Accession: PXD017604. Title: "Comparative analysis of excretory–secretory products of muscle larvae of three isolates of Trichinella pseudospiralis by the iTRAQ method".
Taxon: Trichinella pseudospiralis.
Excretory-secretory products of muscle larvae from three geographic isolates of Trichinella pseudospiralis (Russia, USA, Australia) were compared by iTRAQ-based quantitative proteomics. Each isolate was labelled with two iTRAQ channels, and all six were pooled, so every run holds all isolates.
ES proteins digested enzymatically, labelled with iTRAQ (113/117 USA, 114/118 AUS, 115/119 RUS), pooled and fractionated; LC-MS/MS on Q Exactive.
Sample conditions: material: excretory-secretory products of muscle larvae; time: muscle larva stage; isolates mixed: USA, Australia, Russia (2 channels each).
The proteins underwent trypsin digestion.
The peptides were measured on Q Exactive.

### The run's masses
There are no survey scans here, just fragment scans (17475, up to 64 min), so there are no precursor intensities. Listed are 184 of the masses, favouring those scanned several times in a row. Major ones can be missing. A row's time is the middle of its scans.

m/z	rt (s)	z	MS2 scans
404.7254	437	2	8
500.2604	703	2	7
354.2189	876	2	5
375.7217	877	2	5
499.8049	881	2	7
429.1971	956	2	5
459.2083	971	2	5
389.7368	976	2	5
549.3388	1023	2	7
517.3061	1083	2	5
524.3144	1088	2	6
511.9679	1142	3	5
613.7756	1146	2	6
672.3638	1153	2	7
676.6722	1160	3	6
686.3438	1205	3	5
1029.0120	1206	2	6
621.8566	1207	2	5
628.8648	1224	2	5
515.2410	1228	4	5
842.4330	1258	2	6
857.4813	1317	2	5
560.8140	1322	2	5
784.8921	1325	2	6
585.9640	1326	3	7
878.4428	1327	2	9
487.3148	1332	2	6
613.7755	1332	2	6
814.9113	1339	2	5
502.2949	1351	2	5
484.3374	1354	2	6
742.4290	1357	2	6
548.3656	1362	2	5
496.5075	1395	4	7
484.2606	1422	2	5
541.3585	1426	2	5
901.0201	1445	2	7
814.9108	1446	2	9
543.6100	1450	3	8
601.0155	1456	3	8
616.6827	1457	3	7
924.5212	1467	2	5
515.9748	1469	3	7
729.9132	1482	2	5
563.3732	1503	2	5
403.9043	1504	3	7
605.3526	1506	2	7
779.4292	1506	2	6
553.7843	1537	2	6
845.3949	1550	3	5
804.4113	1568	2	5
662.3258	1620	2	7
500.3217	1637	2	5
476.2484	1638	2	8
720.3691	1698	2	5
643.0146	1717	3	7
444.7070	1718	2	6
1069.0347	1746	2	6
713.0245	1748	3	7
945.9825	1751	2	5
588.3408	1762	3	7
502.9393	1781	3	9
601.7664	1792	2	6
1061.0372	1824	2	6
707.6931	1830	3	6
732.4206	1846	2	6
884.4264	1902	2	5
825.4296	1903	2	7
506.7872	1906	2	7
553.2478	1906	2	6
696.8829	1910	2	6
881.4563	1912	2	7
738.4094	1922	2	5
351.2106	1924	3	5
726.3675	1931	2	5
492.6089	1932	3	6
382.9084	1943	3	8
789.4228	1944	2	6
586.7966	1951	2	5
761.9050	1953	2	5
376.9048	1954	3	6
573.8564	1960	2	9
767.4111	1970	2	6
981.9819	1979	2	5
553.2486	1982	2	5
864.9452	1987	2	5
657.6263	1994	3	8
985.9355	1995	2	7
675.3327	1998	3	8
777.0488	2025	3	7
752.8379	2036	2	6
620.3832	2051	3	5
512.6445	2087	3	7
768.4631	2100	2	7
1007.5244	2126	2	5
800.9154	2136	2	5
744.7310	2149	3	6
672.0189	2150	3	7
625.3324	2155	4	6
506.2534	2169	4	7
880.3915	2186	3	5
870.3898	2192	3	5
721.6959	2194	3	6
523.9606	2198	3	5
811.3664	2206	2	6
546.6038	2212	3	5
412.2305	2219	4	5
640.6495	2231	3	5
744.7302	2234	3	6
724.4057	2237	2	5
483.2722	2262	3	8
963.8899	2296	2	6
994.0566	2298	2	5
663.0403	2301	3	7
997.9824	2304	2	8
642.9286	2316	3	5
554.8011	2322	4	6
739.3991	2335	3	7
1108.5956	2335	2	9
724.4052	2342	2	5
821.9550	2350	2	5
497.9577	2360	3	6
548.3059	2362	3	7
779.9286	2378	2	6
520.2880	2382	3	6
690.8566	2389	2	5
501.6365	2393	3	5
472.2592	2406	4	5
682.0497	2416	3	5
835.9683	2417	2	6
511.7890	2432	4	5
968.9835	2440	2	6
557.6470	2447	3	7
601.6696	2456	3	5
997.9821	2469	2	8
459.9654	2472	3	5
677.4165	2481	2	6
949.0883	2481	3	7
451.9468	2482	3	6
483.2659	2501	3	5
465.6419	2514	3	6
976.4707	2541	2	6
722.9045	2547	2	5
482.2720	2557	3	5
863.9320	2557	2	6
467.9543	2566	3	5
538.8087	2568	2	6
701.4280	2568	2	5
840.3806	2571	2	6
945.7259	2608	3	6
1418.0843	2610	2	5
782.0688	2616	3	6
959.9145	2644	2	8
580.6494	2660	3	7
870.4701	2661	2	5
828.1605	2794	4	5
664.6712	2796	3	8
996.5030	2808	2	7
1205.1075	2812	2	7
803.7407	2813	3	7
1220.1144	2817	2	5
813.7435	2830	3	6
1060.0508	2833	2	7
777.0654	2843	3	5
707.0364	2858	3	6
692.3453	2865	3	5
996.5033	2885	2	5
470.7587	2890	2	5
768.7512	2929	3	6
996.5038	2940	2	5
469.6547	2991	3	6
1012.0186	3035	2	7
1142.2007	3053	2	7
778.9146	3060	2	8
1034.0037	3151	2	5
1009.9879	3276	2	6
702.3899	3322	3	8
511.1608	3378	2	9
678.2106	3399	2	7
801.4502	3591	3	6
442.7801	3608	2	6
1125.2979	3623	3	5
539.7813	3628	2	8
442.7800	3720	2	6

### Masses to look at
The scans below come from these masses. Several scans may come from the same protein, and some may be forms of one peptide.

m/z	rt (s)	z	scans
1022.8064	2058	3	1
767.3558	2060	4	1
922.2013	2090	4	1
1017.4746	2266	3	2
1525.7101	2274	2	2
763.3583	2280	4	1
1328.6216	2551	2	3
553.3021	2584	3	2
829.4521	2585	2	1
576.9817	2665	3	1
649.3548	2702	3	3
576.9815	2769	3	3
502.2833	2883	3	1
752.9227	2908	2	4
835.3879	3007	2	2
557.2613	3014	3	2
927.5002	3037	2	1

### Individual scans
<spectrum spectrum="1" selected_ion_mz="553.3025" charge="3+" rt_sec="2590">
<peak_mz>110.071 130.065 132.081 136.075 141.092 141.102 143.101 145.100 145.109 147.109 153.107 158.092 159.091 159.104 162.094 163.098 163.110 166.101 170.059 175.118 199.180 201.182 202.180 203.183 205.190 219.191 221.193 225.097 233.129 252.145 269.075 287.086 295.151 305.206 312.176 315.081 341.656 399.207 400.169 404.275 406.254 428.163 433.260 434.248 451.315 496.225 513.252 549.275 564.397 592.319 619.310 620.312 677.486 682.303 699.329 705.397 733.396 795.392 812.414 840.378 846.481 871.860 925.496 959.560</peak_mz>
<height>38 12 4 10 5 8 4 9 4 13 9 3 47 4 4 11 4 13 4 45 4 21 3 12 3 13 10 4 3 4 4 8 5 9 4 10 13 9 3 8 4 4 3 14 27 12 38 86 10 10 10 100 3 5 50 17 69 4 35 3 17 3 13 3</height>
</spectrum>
Marked peaks: 110.071 = immonium H, 158.092 = y1-NH3, 159.091 = immonium W, 175.118 = y1, 225.097 = int. SH, 295.151 = y2-NH3, 312.176 = y2, 341.656 = y5-NH3²⁺, 399.207 = y3, 406.254 = a1, 434.248 = b1, 496.225 = y4-NH3, 513.252 = y4, 549.275 = b2, 592.319 = a3, 620.312 = b3, 682.303 = y5-NH3, 699.329 = y5, 733.396 = b4, 795.392 = y6-NH3, 812.414 = y6, 846.481 = b5, 925.496 = y7, 959.560 = b6
Candidate peptides:
- (itraq8)-EDALLLWNSHR: 99%
From: Uncharacterized protein (T4B_3451, A0A0V1IHH8)

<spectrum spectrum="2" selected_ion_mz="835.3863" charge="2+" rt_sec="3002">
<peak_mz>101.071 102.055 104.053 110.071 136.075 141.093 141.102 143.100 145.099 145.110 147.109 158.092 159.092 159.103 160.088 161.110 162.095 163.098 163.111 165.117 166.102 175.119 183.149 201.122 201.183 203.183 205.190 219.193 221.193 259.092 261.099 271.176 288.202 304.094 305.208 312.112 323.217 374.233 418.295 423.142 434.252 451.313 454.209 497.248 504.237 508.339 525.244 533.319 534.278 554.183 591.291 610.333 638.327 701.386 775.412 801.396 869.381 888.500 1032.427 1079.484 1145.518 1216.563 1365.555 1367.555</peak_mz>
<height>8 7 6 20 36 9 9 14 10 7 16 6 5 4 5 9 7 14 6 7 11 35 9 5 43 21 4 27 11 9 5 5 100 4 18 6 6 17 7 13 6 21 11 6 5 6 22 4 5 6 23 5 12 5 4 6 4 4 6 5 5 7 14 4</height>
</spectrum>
Marked peaks: 104.053 = immonium M, 136.075 = immonium Y, 158.092 = y1-NH3, 175.119 = y1, 271.176 = y2-NH3, 288.202 = y2, 304.094 = int. DMG, 454.209 = b1, 497.248 = a2, 525.244 = b2, 591.291 = y5, 610.333 = a3, 638.327 = b3, 801.396 = b4, 869.381 = y7, 1079.484 = b6, 1145.518 = y9, 1216.563 = y10
Candidate peptides:
- (itraq8)-C(mmts)ALYYDMGDIR: 50%
- (itraq8)-C(mmts)AIYYDMGDIR: 50%
The I/L forms fit the peaks equally well.
From: Uncharacterized protein (T4B_3451, A0A0V1IHH8)

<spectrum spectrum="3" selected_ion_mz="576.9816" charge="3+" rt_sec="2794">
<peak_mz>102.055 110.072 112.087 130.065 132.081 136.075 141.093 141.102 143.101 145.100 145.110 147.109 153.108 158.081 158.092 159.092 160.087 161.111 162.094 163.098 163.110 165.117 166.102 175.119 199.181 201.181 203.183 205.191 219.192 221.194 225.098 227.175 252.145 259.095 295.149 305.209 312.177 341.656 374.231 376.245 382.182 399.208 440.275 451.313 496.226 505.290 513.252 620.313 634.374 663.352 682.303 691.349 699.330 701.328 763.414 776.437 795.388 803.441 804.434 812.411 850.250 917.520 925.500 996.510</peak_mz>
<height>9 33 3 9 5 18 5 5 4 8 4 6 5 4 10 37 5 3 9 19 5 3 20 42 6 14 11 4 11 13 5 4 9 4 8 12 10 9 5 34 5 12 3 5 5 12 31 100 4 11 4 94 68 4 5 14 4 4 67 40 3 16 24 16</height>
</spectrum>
Compared with scan 1, the neutral mass is about 71.04 Da heavier. The peaks in common include that scan's y1, y2, y3, y4, y5, y6 and y7. Shifted by that mass: that scan's b1 to 505.290 (b2 here), b2 to 620.313 (b3 here), b3 to 691.349 (b4 here), b4 to 804.434 (b5 here), b5 to 917.520 (b6 here).
Marked peaks: 102.055 = immonium E, 110.072 = immonium H, 112.087 = immonium R-NH3, 158.092 = y1-NH3, 159.092 = immonium W, 175.119 = y1, 199.181 = int. LL-CO, 225.098 = int. SH, 227.175 = int. LL, 295.149 = y2-NH3, 305.209 = cleaved tag, 312.177 = y2, 341.656 = y5-NH3²⁺, 376.245 = b1, 382.182 = y3-NH3, 399.208 = y3, 496.226 = y4-NH3, 505.290 = b2, 513.252 = y4, 620.313 = b3, 682.303 = y5-NH3, 691.349 = b4, 699.330 = y5, 776.437 = a5, 795.388 = y6-NH3, 804.434 = b5, 812.411 = y6, 917.520 = b6, 925.500 = y7
Candidate peptides:
- (itraq8)-AEDALLLWNSHR: 99%
From: Uncharacterized protein (T4B_3451, A0A0V1IHH8)

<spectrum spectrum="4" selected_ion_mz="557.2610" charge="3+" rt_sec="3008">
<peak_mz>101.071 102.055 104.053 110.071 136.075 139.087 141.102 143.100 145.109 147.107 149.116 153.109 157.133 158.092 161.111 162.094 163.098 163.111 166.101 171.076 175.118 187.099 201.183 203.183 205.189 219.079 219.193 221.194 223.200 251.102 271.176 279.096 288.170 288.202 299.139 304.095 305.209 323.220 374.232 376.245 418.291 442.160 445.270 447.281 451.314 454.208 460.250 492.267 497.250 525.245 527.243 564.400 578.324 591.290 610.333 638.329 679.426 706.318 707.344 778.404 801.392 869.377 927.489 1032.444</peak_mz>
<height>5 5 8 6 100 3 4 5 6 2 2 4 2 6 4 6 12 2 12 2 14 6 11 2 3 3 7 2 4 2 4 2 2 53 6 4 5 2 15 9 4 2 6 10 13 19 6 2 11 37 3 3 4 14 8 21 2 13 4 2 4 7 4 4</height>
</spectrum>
Marked peaks: 104.053 = immonium M, 136.075 = immonium Y, 158.092 = y1-NH3, 175.118 = y1, 251.102 = int. YD-CO, 271.176 = y2-NH3, 279.096 = int. YD, 288.202 = y2, 304.095 = int. DMG, 305.209 = cleaved tag, 442.160 = int. YYD, 454.208 = b1, 460.250 = y4, 497.250 = a2, 525.245 = b2, 591.290 = y5, 610.333 = a3, 638.329 = b3, 706.318 = y6, 801.392 = b4, 869.377 = y7, 1032.444 = y8
Candidate peptides:
- (itraq8)-C(mmts)ALYYDMGDIR: 50%
- (itraq8)-C(mmts)AIYYDMGDIR: 50%
The I/L forms fit the peaks equally well.
From: Uncharacterized protein (T4B_3451, A0A0V1IHH8)

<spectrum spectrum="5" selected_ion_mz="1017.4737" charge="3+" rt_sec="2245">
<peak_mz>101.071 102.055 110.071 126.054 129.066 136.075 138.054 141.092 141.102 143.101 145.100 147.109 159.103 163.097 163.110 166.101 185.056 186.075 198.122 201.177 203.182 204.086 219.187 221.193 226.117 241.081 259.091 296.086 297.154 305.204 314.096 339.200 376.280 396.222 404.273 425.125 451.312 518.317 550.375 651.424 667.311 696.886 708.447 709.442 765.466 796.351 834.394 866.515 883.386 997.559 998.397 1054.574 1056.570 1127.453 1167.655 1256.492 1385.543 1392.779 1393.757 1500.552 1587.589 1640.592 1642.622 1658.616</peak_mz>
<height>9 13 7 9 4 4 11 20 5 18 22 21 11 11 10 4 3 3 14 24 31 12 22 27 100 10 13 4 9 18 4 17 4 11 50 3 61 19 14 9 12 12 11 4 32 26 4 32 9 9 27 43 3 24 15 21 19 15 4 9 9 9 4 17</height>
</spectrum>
Marked peaks: 101.071 = immonium Q, 102.055 = immonium E, 297.154 = int. APQ, 339.200 = int. PQI, 376.280 = a1, 396.222 = int. PQIG, 404.273 = b1, 451.312 = y1, 518.317 = b2, 550.375 = y2, 651.424 = y3, 667.311 = b3, 696.886 = y11²⁺, 708.447 = y4, 765.466 = y5, 796.351 = b4, 866.515 = y6, 883.386 = b5, 997.559 = y7, 1054.574 = y8, 1127.453 = b7, 1167.655 = y9, 1256.492 = b8, 1385.543 = b9, 1392.779 = y11, 1500.552 = b10, 1587.589 = b11, 1658.616 = b12
Candidate peptides:
- (itraq8)-VNC(mmts)ESDEEEDSAPQIGMTGGTVK(itraq8): 99%
From: Uncharacterized protein (T4B_3451, A0A0V1IHH8)

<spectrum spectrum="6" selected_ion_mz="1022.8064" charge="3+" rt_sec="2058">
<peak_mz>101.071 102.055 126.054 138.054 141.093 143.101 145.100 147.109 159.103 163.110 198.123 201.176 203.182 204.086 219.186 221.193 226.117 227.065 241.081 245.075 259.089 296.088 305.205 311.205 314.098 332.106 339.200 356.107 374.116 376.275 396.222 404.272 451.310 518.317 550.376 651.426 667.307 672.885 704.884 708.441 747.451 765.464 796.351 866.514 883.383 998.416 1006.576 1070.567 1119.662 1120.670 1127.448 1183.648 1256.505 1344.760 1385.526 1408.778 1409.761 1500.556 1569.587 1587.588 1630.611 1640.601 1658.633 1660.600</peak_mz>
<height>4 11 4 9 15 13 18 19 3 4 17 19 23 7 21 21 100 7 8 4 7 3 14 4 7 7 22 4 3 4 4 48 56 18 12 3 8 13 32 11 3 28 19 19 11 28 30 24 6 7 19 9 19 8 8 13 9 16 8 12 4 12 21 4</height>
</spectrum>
Relative to scan 5, this peptide measures about 16.00 Da heavier. Shared peaks include that scan's b11, b12, y1, y2, y3, y4, y5 and y6. Shifted by that mass, divided by the ion's charge: that scan's y8 to 1070.567, y9 to 1183.648, y11²⁺ to 704.884.
Marked peaks: 101.071 = immonium Q, 102.055 = immonium E, 332.106 = int. ESD, 339.200 = int. PQI, 356.107 = int. DEE-H2O, 374.116 = int. DEE, 376.275 = a1, 404.272 = b1, 451.310 = y1, 518.317 = b2, 550.376 = y2, 651.426 = y3, 667.307 = b3, 672.885 = y11-CH4SO²⁺, 704.884 = y11²⁺, 708.441 = y4, 747.451 = y5-H2O, 765.464 = y5, 796.351 = b4, 866.514 = y6, 883.383 = b5, 998.416 = b6, 1070.567 = y8, 1127.448 = b7, 1183.648 = y9, 1256.505 = b8, 1344.760 = y11-CH4SO, 1385.526 = b9, 1500.556 = b10, 1569.587 = b11-H2O, 1587.588 = b11, 1640.601 = b12-H2O, 1658.633 = b12
Candidate peptides:
- (itraq8)-VNC(mmts)ESDEEEDSAPQIGM(ox)TGGTVK(itraq8): 99%
From: Uncharacterized protein (T4B_3451, A0A0V1IHH8)

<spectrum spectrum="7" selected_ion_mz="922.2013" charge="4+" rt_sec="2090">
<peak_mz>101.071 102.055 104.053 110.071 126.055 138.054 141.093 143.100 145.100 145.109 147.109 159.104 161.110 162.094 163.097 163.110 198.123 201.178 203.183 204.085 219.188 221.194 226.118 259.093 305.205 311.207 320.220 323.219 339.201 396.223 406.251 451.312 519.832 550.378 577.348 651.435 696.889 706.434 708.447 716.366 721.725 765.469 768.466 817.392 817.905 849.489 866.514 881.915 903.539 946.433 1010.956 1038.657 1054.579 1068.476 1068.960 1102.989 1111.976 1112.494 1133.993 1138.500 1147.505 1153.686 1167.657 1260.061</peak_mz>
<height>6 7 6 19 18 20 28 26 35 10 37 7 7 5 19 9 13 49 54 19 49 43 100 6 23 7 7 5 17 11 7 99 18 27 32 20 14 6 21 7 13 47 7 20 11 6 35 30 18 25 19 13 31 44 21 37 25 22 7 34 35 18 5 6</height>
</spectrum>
Against scan 5, the neutral mass is about 635.38 Da heavier. The peaks in common include that scan's y2, y3, y4, y5, y6, y8, y9 and y11²⁺. Moved by the same mass: scan 5's b2 to 1153.686 (b5 here).
Marked peaks: 101.071 = immonium Q, 102.055 = immonium E, 104.053 = immonium M, 198.123 = int. PQ-CO, 226.118 = int. PQ, 339.201 = int. PQI, 406.251 = b1, 451.312 = y1, 519.832 = b4²⁺, 550.378 = y2, 577.348 = b5²⁺, 651.435 = y3, 696.889 = y11²⁺, 708.447 = y4, 716.366 = b7²⁺, 765.469 = y5, 817.392 = b9²⁺, 849.489 = y6-NH3, 866.514 = y6, 881.915 = b10²⁺, 946.433 = b11²⁺, 1010.956 = b12²⁺, 1038.657 = b4, 1054.579 = y8, 1068.476 = b13²⁺, 1102.989 = b14-H2O²⁺, 1111.976 = b14²⁺, 1138.500 = b15-H2O²⁺, 1147.505 = b15²⁺, 1153.686 = b5, 1167.657 = y9, 1260.061 = b17²⁺
Candidate peptides:
- (itraq8)-TTK(itraq8)VN(deam)C(mmts)ESDEEEDSAPQIGMTGGTVK(itraq8): 99%
From: Uncharacterized protein (T4B_3451, A0A0V1IHH8)

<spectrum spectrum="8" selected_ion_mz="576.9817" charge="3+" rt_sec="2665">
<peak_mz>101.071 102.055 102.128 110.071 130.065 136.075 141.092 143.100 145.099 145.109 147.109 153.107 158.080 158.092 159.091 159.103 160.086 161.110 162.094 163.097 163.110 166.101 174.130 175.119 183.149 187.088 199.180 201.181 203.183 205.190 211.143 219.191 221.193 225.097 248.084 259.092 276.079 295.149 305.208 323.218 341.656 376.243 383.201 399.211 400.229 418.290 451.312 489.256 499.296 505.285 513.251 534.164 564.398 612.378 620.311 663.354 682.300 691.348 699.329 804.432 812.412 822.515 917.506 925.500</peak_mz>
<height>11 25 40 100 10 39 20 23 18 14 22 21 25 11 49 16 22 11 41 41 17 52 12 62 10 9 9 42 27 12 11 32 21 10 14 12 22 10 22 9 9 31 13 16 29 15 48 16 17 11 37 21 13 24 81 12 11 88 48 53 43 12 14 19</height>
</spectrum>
The same precursor as scan 3, but 2 min earlier. Shared peaks include that scan's b5, b6, y1, y3, y4, y5, y6 and y7.
Marked peaks: 102.055 = immonium E, 110.071 = immonium H, 158.092 = y1-NH3, 159.091 = immonium W, 175.119 = y1, 225.097 = int. SH, 295.149 = y2-NH3, 305.208 = cleaved tag, 341.656 = y5-NH3²⁺, 376.243 = b1, 399.211 = y3, 505.285 = b2, 513.251 = y4, 620.311 = b3, 663.354 = a4, 682.300 = y5-NH3, 691.348 = b4, 699.329 = y5, 804.432 = b5, 812.412 = y6, 917.506 = b6, 925.500 = y7
Candidate peptides:
- (itraq8)-AEDALLLWNSHR: 99%
From: Uncharacterized protein (T4B_3451, A0A0V1IHH8)

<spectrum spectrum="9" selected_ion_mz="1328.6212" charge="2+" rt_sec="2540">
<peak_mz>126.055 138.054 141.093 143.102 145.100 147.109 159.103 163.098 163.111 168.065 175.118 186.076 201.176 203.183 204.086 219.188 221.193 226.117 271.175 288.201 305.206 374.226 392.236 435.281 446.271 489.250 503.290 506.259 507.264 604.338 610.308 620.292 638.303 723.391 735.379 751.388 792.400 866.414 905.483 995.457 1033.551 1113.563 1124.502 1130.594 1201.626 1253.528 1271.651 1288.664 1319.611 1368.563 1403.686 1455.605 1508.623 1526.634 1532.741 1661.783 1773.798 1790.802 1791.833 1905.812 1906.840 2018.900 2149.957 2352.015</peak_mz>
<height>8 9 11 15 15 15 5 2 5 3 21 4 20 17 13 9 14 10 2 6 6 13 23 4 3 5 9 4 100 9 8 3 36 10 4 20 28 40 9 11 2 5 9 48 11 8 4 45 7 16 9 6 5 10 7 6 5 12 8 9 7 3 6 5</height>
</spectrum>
Marked peaks: 175.118 = y1, 226.117 = int. PQ, 271.175 = y2-NH3, 288.201 = y2, 392.236 = b1, 446.271 = y4, 489.250 = b2-H2O, 503.290 = y5, 507.264 = b2, 604.338 = y6, 610.308 = a3, 620.292 = b3-H2O, 638.303 = b3, 723.391 = a4, 735.379 = y7, 751.388 = b4, 792.400 = y8, 866.414 = b5, 905.483 = y9, 995.457 = b6, 1033.551 = y10, 1113.563 = y11-NH3, 1124.502 = b7, 1130.594 = y11, 1201.626 = y12, 1253.528 = b8, 1271.651 = y13-NH3, 1288.664 = y13, 1319.611 = prec-H2O²⁺, 1368.563 = b9, 1403.686 = y14, 1455.605 = b10, 1508.623 = b11-H2O, 1526.634 = b11, 1532.741 = y15, 1661.783 = y16, 1773.798 = y17-NH3, 1790.802 = y17, 1905.812 = y18, 2018.900 = y19, 2149.957 = y20, 2352.015 = b20-NH3
Candidate peptides:
- (itraq8)-SDMIDEEEDSAPQIGMTGGTLR: 99%
From: Uncharacterized protein (T4B_3451, A0A0V1IHH8)

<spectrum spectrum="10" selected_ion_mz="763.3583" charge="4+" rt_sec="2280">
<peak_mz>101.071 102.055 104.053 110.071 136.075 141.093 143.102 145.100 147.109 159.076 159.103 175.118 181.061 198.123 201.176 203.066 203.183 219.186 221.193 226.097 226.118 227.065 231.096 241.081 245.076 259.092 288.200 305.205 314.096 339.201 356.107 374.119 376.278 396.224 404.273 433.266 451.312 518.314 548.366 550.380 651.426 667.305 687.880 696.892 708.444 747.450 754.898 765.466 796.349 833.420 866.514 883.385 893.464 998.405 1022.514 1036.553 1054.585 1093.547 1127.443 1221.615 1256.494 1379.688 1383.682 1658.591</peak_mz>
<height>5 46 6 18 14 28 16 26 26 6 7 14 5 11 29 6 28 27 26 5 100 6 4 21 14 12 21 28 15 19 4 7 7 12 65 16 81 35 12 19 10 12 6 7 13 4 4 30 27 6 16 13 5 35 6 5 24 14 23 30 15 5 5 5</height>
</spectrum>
Same neutral mass as scan 5, in a different charge state. Recurring here: that scan's y1, y2, y3, y4, y5, y6, y8 and y11²⁺.
Marked peaks: 102.055 = immonium E, 104.053 = immonium M, 376.278 = a1, 404.273 = b1, 451.312 = y1, 518.314 = b2, 550.380 = y2, 651.426 = y3, 667.305 = b3, 687.880 = y11-H2O²⁺, 696.892 = y11²⁺, 708.444 = y4, 747.450 = y5-H2O, 765.466 = y5, 796.349 = b4, 833.420 = y14²⁺, 866.514 = y6, 883.385 = b5, 998.405 = b6, 1036.553 = y8-H2O, 1054.585 = y8, 1127.443 = b7, 1256.494 = b8, 1658.591 = b12
Candidate peptides:
- (itraq8)-VNC(mmts)ESDEEEDSAPQIGMTGGTVK(itraq8): 99%
From: Uncharacterized protein (T4B_3451, A0A0V1IHH8)

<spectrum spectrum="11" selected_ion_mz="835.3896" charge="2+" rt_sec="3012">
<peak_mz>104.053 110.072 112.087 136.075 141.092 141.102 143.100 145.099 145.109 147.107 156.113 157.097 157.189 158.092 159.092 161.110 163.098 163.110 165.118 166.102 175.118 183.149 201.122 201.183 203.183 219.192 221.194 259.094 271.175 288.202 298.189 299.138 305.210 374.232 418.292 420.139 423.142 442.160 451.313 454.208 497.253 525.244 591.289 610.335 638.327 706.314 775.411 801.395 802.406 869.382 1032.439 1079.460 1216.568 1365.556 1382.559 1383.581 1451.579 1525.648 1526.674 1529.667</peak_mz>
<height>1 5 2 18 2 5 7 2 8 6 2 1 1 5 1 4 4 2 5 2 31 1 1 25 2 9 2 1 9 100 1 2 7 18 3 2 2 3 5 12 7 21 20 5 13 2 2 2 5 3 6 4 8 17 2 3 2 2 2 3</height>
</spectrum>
Marked peaks: 104.053 = immonium M, 112.087 = immonium R-NH3, 136.075 = immonium Y, 158.092 = y1-NH3, 175.118 = y1, 271.175 = y2-NH3, 288.202 = y2, 305.210 = cleaved tag, 442.160 = int. YYD, 454.208 = b1, 497.253 = a2, 525.244 = b2, 591.289 = y5, 610.335 = a3, 638.327 = b3, 706.314 = y6, 801.395 = b4, 869.382 = y7, 1032.439 = y8, 1216.568 = y10, 1382.559 = b9
Candidate peptides:
- (itraq8)-C(mmts)ALYYDMGDIR: 50%
- (itraq8)-C(mmts)AIYYDMGDIR: 50%
The I/L forms fit the peaks equally well.
From: Uncharacterized protein (T4B_3451, A0A0V1IHH8)

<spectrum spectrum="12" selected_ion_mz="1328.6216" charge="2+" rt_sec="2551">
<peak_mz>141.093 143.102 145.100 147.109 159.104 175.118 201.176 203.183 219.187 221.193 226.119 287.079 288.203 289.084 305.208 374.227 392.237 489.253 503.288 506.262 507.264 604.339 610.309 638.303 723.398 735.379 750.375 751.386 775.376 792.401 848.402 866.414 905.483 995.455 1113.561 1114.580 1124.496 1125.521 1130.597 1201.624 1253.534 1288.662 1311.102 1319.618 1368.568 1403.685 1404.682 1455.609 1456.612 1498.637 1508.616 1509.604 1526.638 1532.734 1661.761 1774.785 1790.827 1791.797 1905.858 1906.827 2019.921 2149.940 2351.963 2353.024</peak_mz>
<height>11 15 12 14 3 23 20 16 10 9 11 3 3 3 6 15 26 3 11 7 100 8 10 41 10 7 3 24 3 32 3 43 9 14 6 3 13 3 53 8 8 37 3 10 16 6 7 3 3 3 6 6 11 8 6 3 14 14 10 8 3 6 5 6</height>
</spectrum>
The same precursor as scan 9 and at about the same time. Recurring here: scan 9's y11, y12, y13, y14, y15, y16, y17 and y20.
Marked peaks: 175.118 = y1, 226.119 = int. PQ, 288.203 = y2, 305.208 = cleaved tag, 392.237 = b1, 489.253 = b2-H2O, 503.288 = y5, 507.264 = b2, 604.339 = y6, 610.309 = a3, 638.303 = b3, 723.398 = a4, 735.379 = y7, 751.386 = b4, 775.376 = y8-NH3, 792.401 = y8, 848.402 = b5-H2O, 866.414 = b5, 905.483 = y9, 995.455 = b6, 1113.561 = y11-NH3, 1124.496 = b7, 1130.597 = y11, 1201.624 = y12, 1253.534 = b8, 1288.662 = y13, 1319.618 = prec-H2O²⁺, 1368.568 = b9, 1403.685 = y14, 1404.682 = y14+i, 1455.609 = b10, 1456.612 = b10+i, 1498.637 = a11, 1508.616 = b11-H2O, 1526.638 = b11, 1532.734 = y15, 1661.761 = y16, 1790.827 = y17, 1905.858 = y18, 2149.940 = y20, 2351.963 = b20-NH3
Candidate peptides:
- (itraq8)-SDMIDEEEDSAPQIGMTGGTLR: 99%
From: Uncharacterized protein (T4B_3451, A0A0V1IHH8)

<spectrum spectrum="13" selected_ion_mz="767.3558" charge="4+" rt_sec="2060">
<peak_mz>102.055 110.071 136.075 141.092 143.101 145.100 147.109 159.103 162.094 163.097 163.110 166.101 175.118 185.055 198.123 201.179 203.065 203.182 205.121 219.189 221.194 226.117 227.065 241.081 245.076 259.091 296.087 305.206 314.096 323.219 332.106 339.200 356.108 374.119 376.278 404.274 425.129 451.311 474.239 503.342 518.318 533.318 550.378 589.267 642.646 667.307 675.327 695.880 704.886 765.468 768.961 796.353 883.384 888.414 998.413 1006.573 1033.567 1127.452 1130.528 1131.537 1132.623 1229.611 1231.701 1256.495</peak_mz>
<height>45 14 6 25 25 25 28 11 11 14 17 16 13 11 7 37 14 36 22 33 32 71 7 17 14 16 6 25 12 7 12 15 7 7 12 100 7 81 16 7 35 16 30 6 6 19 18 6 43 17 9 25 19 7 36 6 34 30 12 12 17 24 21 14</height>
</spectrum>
The same neutral mass as scan 6, in a different charge state and at about the same time. The peaks in common include scan 6's b5, b6, b7, b8, y1, y2, y5 and y11²⁺.
Marked peaks: 102.055 = immonium E, 305.206 = cleaved tag, 314.096 = int. ESD-H2O, 332.106 = int. ESD, 339.200 = int. PQI, 376.278 = a1, 404.274 = b1, 451.311 = y1, 518.318 = b2, 550.378 = y2, 667.307 = b3, 695.880 = y11-H2O²⁺, 704.886 = y11²⁺, 765.468 = y5, 796.353 = b4, 883.384 = b5, 998.413 = b6, 1006.573 = y8-CH4SO, 1127.452 = b7, 1256.495 = b8
Candidate peptides:
- (itraq8)-VNC(mmts)ESDEEEDSAPQIGM(ox)TGGTVK(itraq8): 99%
From: Uncharacterized protein (T4B_3451, A0A0V1IHH8)

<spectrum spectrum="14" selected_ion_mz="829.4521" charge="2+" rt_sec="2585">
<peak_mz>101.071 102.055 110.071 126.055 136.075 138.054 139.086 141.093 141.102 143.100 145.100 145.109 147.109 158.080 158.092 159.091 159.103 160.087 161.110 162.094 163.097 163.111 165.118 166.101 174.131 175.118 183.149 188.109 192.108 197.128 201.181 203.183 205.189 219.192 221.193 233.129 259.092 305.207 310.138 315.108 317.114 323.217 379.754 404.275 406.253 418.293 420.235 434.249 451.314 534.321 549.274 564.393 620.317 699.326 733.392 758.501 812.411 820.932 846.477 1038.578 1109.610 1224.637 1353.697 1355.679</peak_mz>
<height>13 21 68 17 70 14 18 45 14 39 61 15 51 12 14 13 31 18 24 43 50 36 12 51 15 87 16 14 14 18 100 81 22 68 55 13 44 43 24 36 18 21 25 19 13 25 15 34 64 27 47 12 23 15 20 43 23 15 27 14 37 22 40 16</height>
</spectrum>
Same neutral mass as scan 1, at another charge and at about the same time. Recurring here: that scan's b1, b2, b3, b4, b5, y1, y5 and y6.
Marked peaks: 102.055 = immonium E, 110.071 = immonium H, 158.092 = y1-NH3, 159.091 = immonium W, 175.118 = y1, 406.253 = a1, 434.249 = b1, 549.274 = b2, 620.317 = b3, 699.326 = y5, 733.392 = b4, 812.411 = y6, 820.932 = prec-NH3²⁺, 846.477 = b5, 1038.578 = y8, 1109.610 = y9, 1224.637 = y10
Candidate peptides:
- (itraq8)-EDALLLWNSHR: 99%
From: Uncharacterized protein (T4B_3451, A0A0V1IHH8)

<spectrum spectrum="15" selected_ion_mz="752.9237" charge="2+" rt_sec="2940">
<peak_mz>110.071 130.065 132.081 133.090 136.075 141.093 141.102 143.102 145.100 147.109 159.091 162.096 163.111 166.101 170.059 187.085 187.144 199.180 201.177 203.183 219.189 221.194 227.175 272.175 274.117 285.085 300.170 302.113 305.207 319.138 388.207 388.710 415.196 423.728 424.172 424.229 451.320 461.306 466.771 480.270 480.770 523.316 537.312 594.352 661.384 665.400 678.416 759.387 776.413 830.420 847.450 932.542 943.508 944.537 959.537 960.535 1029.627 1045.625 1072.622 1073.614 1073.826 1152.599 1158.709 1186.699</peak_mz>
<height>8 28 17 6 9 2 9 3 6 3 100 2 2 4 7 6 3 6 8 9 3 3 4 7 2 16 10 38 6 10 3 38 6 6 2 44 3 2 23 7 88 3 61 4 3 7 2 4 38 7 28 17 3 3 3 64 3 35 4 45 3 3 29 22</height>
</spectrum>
Marked peaks: 159.091 = immonium W, 199.180 = int. LL-CO, 227.175 = int. LL, 272.175 = int. LW-CO, 300.170 = int. LW, 302.113 = y2-NH3, 305.207 = cleaved tag, 319.138 = y2, 415.196 = y3-NH3, 424.229 = b5²⁺, 461.306 = b1, 480.770 = b6²⁺, 537.312 = b7²⁺, 661.384 = b3, 759.387 = b4-NH3, 776.413 = b4, 830.420 = b5-NH3, 847.450 = b5, 932.542 = a6, 943.508 = b6-NH3, 960.535 = b6, 1045.625 = a7, 1073.614 = b7, 1158.709 = a8, 1186.699 = b8
Candidate peptides:
- (itraq8)-RAEDALLLWN: 99%
From: Uncharacterized protein (T4B_3451, A0A0V1IHH8)

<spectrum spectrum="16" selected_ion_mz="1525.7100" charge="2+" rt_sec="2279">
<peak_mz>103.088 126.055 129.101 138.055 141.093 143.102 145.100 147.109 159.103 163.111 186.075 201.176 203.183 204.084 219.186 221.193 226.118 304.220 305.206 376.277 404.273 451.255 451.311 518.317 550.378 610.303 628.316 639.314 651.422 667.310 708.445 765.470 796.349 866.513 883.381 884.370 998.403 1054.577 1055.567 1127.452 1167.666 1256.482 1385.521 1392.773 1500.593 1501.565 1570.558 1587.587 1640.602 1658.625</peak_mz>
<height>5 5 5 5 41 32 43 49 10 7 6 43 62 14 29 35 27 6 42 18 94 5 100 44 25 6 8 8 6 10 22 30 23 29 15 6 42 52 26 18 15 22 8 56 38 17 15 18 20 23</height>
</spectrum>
Same neutral mass as scan 10, at another charge and at about the same time. Shared peaks include scan 10's b12, y1, y2, y3, y4, y5, y6 and y8.
Marked peaks: 226.118 = int. PQ, 305.206 = cleaved tag, 376.277 = a1, 404.273 = b1, 451.311 = y1, 518.317 = b2, 550.378 = y2, 639.314 = a3, 651.422 = y3, 667.310 = b3, 708.445 = y4, 765.470 = y5, 796.349 = b4, 866.513 = y6, 883.381 = b5, 998.403 = b6, 1054.577 = y8, 1127.452 = b7, 1167.666 = y9, 1256.482 = b8, 1385.521 = b9, 1392.773 = y11, 1570.558 = b11-NH3, 1587.587 = b11, 1640.602 = b12-H2O, 1658.625 = b12
Candidate peptides:
- (itraq8)-VNC(mmts)ESDEEEDSAPQIGMTGGTVK(itraq8): 99%
From: Uncharacterized protein (T4B_3451, A0A0V1IHH8)

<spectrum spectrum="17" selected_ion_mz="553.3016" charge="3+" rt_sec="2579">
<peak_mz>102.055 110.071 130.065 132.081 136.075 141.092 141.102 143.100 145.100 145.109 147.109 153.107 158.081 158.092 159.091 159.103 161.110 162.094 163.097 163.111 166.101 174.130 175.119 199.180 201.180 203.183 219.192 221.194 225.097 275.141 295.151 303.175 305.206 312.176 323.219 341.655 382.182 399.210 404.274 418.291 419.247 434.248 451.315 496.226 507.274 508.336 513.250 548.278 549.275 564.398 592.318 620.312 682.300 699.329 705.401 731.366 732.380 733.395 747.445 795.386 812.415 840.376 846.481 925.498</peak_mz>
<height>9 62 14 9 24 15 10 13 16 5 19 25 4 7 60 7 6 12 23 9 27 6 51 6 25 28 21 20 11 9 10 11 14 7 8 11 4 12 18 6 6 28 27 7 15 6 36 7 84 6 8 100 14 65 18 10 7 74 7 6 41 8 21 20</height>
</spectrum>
Same precursor as scan 1 and at about the same time. Recurring here: that scan's b5, y1, y2, y3, y4, y5, y6 and y7.
Marked peaks: 102.055 = immonium E, 110.071 = immonium H, 158.092 = y1-NH3, 159.091 = immonium W, 175.119 = y1, 225.097 = int. SH, 295.151 = y2-NH3, 312.176 = y2, 341.655 = y5-NH3²⁺, 382.182 = y3-NH3, 399.210 = y3, 434.248 = b1, 496.226 = y4-NH3, 513.250 = y4, 549.275 = b2, 592.318 = a3, 620.312 = b3, 682.300 = y5-NH3, 699.329 = y5, 705.401 = a4, 733.395 = b4, 795.386 = y6-NH3, 812.415 = y6, 846.481 = b5, 925.498 = y7
Candidate peptides:
- (itraq8)-EDALLLWNSHR: 99%
From: Uncharacterized protein (T4B_3451, A0A0V1IHH8)

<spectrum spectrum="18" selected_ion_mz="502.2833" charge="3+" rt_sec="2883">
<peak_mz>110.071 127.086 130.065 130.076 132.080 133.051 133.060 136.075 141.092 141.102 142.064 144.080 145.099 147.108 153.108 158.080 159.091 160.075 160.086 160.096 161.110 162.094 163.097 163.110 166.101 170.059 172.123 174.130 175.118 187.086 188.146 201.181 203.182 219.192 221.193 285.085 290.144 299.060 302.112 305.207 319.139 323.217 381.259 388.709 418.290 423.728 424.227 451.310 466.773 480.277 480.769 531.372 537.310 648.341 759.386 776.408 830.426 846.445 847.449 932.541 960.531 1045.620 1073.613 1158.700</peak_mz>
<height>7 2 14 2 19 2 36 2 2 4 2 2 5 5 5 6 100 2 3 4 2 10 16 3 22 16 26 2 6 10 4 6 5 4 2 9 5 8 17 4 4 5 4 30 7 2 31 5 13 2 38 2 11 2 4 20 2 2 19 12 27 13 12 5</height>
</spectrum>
Same neutral mass as scan 15, in a different charge state. Recurring here: that scan's b4, b5, b5²⁺, b6, b6²⁺, b7, b7²⁺ and y2.
Marked peaks: 133.060 = y1, 159.091 = immonium W, 160.096 = immonium W+i, 302.112 = y2-NH3, 305.207 = cleaved tag, 319.139 = y2, 388.709 = b4²⁺, 424.227 = b5²⁺, 480.769 = b6²⁺, 537.310 = b7²⁺, 759.386 = b4-NH3, 776.408 = b4, 830.426 = b5-NH3, 847.449 = b5, 932.541 = a6, 960.531 = b6, 1045.620 = a7, 1073.613 = b7
Candidate peptides:
- (itraq8)-RAEDALLLWN: 99%
From: Uncharacterized protein (T4B_3451, A0A0V1IHH8)

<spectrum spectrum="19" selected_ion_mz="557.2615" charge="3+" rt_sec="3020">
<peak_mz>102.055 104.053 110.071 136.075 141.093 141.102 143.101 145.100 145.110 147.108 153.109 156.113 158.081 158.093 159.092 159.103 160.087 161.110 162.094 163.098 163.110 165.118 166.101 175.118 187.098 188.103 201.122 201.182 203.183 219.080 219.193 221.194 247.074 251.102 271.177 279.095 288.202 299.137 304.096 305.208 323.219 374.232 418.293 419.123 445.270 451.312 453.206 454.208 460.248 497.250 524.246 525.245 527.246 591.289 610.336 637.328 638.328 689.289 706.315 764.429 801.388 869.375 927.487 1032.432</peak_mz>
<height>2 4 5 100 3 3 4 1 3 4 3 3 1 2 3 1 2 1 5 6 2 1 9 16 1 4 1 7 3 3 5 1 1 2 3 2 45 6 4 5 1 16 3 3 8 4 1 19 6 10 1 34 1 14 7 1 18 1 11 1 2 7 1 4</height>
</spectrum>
Marked peaks: 104.053 = immonium M, 136.075 = immonium Y, 158.093 = y1-NH3, 175.118 = y1, 219.080 = int. DM-CO, 247.074 = int. DM, 251.102 = int. YD-CO, 271.177 = y2-NH3, 279.095 = int. YD, 288.202 = y2, 304.096 = int. DMG, 419.123 = int. DMGD, 454.208 = b1, 460.248 = y4, 497.250 = a2, 525.245 = b2, 591.289 = y5, 610.336 = a3, 638.328 = b3, 689.289 = y6-NH3, 706.315 = y6, 801.388 = b4, 869.375 = y7, 1032.432 = y8
Candidate peptides:
- (itraq8)-C(mmts)ALYYDMGDIR: 50%
- (itraq8)-C(mmts)AIYYDMGDIR: 50%
The I/L forms fit the peaks equally well.
From: Uncharacterized protein (T4B_3451, A0A0V1IHH8)

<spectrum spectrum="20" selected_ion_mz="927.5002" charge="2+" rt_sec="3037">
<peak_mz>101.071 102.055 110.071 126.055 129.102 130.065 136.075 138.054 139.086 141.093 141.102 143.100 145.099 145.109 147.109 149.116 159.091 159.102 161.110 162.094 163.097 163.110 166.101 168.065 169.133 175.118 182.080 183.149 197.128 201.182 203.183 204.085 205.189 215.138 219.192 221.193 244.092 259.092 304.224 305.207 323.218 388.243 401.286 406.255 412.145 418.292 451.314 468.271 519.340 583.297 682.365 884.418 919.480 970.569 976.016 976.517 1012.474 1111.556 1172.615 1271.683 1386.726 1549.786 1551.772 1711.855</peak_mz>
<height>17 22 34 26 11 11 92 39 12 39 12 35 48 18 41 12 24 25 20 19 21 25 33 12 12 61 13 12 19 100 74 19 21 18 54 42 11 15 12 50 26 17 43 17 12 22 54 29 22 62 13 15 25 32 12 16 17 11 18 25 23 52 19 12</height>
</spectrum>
Marked peaks: 101.071 = immonium Q, 136.075 = immonium Y, 175.118 = y1, 401.286 = y3, 468.271 = b1, 583.297 = b2, 682.365 = b3, 884.418 = b5, 970.569 = y8, 1012.474 = b6, 1111.556 = b7, 1172.615 = y10, 1271.683 = y11, 1386.726 = y12, 1549.786 = b11-NH3
Candidate peptides:
- (itraq8)-YDVSDQVVQDLIR: 99%
From: Uncharacterized protein (T4B_3451, A0A0V1IHH8)

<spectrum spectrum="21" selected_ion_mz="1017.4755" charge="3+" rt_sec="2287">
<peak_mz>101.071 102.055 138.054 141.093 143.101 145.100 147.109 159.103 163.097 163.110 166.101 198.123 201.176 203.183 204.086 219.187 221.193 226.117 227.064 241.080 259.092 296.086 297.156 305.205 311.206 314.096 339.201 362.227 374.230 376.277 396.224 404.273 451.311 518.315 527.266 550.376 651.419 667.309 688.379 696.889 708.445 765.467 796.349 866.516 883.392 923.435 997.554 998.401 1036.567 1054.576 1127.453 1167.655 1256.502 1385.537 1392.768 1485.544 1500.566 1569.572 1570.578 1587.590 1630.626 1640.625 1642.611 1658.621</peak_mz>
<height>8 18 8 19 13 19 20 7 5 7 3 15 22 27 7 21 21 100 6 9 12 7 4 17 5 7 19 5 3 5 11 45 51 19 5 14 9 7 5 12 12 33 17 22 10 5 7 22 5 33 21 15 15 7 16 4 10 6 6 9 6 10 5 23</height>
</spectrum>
The same neutral mass as scan 10, at another charge and at about the same time. The peaks in common include scan 10's y1, y2, y3, y4, y5, y6, y8 and y11²⁺.
Marked peaks: 101.071 = immonium Q, 102.055 = immonium E, 198.123 = int. PQ-CO, 226.117 = int. PQ, 241.080 = int. EE-H2O, 259.092 = int. EE, 339.201 = int. PQI, 374.230 = y5-H2O²⁺, 376.277 = a1, 404.273 = b1, 451.311 = y1, 518.315 = b2, 550.376 = y2, 651.419 = y3, 667.309 = b3, 688.379 = y11-NH3²⁺, 696.889 = y11²⁺, 708.445 = y4, 765.467 = y5, 796.349 = b4, 866.516 = y6, 883.392 = b5, 997.554 = y7, 998.401 = b6, 1036.567 = y8-H2O, 1054.576 = y8, 1127.453 = b7, 1167.655 = y9, 1256.502 = b8, 1385.537 = b9, 1392.768 = y11, 1500.566 = b10, 1569.572 = b11-H2O, 1570.578 = b11-NH3, 1587.590 = b11, 1630.626 = a12, 1640.625 = b12-H2O, 1658.621 = b12
Candidate peptides:
- (itraq8)-VNC(mmts)ESDEEEDSAPQIGMTGGTVK(itraq8): 99%
From: Uncharacterized protein (T4B_3451, A0A0V1IHH8)

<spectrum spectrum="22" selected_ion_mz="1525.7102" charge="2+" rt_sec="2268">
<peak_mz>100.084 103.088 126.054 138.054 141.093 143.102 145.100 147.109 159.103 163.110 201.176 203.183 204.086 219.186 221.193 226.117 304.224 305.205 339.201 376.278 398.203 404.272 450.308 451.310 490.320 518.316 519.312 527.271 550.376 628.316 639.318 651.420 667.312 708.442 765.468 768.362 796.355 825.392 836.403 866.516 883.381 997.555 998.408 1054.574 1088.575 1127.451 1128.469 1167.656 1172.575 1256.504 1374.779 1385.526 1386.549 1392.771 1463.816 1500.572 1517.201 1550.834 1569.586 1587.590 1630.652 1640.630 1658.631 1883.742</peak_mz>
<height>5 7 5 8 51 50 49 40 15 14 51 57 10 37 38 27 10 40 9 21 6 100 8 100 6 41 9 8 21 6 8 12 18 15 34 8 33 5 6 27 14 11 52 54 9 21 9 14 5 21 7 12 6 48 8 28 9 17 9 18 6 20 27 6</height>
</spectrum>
The same precursor as scan 16 and at about the same time. Shared peaks include that scan's y2, y3, y4, y5, y6, y8, y9 and y11.
Marked peaks: 226.117 = int. PQ, 339.201 = int. PQI, 376.278 = a1, 404.272 = b1, 451.310 = y1, 490.320 = a2, 518.316 = b2, 550.376 = y2, 639.318 = a3, 651.420 = y3, 667.312 = b3, 708.442 = y4, 765.468 = y5, 768.362 = a4, 796.355 = b4, 866.516 = y6, 883.381 = b5, 997.555 = y7, 998.408 = b6, 1054.574 = y8, 1127.451 = b7, 1167.656 = y9, 1256.504 = b8, 1374.779 = y11-H2O, 1385.526 = b9, 1392.771 = y11, 1463.816 = y12, 1500.572 = b10, 1517.201 = prec-NH3²⁺, 1550.834 = y13, 1569.586 = b11-H2O, 1587.590 = b11, 1640.630 = b12-H2O, 1658.631 = b12, 1883.742 = b14
Candidate peptides:
- (itraq8)-VNC(mmts)ESDEEEDSAPQIGMTGGTVK(itraq8): 99%
From: Uncharacterized protein (T4B_3451, A0A0V1IHH8)

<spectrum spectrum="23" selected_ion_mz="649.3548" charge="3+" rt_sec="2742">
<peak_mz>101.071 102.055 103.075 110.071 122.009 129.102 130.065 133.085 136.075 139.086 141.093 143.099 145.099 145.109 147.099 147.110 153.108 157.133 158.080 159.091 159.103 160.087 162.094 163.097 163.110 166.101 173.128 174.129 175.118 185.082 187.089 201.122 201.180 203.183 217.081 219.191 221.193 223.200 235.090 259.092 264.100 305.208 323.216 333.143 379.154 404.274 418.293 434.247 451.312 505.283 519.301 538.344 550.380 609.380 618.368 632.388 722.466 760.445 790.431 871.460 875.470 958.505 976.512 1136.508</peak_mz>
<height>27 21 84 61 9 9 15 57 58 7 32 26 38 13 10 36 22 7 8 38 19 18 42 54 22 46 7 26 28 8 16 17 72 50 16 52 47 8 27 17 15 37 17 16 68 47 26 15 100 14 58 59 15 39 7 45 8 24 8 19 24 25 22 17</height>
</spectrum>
Marked peaks: 101.071 = immonium Q, 305.208 = cleaved tag, 404.274 = b1, 451.312 = y1, 519.301 = b2, 538.344 = y2, 609.380 = y3, 632.388 = b3, 722.466 = y4, 760.445 = b4, 871.460 = y5, 875.470 = b5, 958.505 = b6-H2O, 976.512 = b6
Candidate peptides:
- (itraq8)-VDLQDTVC(mmts)LASK(itraq8): 99%
From: Uncharacterized protein (T4B_3451, A0A0V1IHH8)

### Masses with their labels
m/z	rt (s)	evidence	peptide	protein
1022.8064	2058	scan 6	(itraq8)-VNC(mmts)ESDEEEDSAPQIGM(ox)TGGTVK(itraq8)	Uncharacterized protein (A0A0V1IHH8)
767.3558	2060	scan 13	(itraq8)-VNC(mmts)ESDEEEDSAPQIGM(ox)TGGTVK(itraq8)	Uncharacterized protein (A0A0V1IHH8)
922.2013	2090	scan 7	(itraq8)-TTK(itraq8)VN(deam)C(mmts)ESDEEEDSAPQIGMTGGTVK(itraq8)	Uncharacterized protein (A0A0V1IHH8)
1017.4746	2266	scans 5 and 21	(itraq8)-VNC(mmts)ESDEEEDSAPQIGMTGGTVK(itraq8)	Uncharacterized protein (A0A0V1IHH8)
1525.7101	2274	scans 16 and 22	(itraq8)-VNC(mmts)ESDEEEDSAPQIGMTGGTVK(itraq8)	Uncharacterized protein (A0A0V1IHH8)
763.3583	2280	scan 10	(itraq8)-VNC(mmts)ESDEEEDSAPQIGMTGGTVK(itraq8)	Uncharacterized protein (A0A0V1IHH8)
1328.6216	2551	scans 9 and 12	(itraq8)-SDMIDEEEDSAPQIGMTGGTLR	Uncharacterized protein (A0A0V1IHH8)
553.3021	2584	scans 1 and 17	(itraq8)-EDALLLWNSHR	Uncharacterized protein (A0A0V1IHH8)
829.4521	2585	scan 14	(itraq8)-EDALLLWNSHR	Uncharacterized protein (A0A0V1IHH8)
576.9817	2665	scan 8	(itraq8)-AEDALLLWNSHR	Uncharacterized protein (A0A0V1IHH8)
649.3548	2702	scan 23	(itraq8)-VDLQDTVC(mmts)LASK(itraq8)	Uncharacterized protein (A0A0V1IHH8)
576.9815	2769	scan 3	(itraq8)-AEDALLLWNSHR	Uncharacterized protein (A0A0V1IHH8)
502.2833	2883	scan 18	(itraq8)-RAEDALLLWN	Uncharacterized protein (A0A0V1IHH8)
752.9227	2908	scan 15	(itraq8)-RAEDALLLWN	Uncharacterized protein (A0A0V1IHH8)
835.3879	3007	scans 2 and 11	(itraq8)-C(mmts)ALYYDMGDIR (I or L uncertain)	Uncharacterized protein (A0A0V1IHH8)
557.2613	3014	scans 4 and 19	(itraq8)-C(mmts)ALYYDMGDIR (I or L uncertain)	Uncharacterized protein (A0A0V1IHH8)
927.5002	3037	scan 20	(itraq8)-YDVSDQVVQDLIR	Uncharacterized protein (A0A0V1IHH8)

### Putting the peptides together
- Scans 1, 2, 3, 4, 5, 6, 7, 8, 9, 10, 11, 12, 13, 14, 15, 16, 17, 18, 19, 20, 21, 22 and 23: 9 peptides of Uncharacterized protein (T4B_3451, A0A0V1IHH8). These scans cover residues 59-71, 95-106, 130-179 and 266-287 of its 384 residues.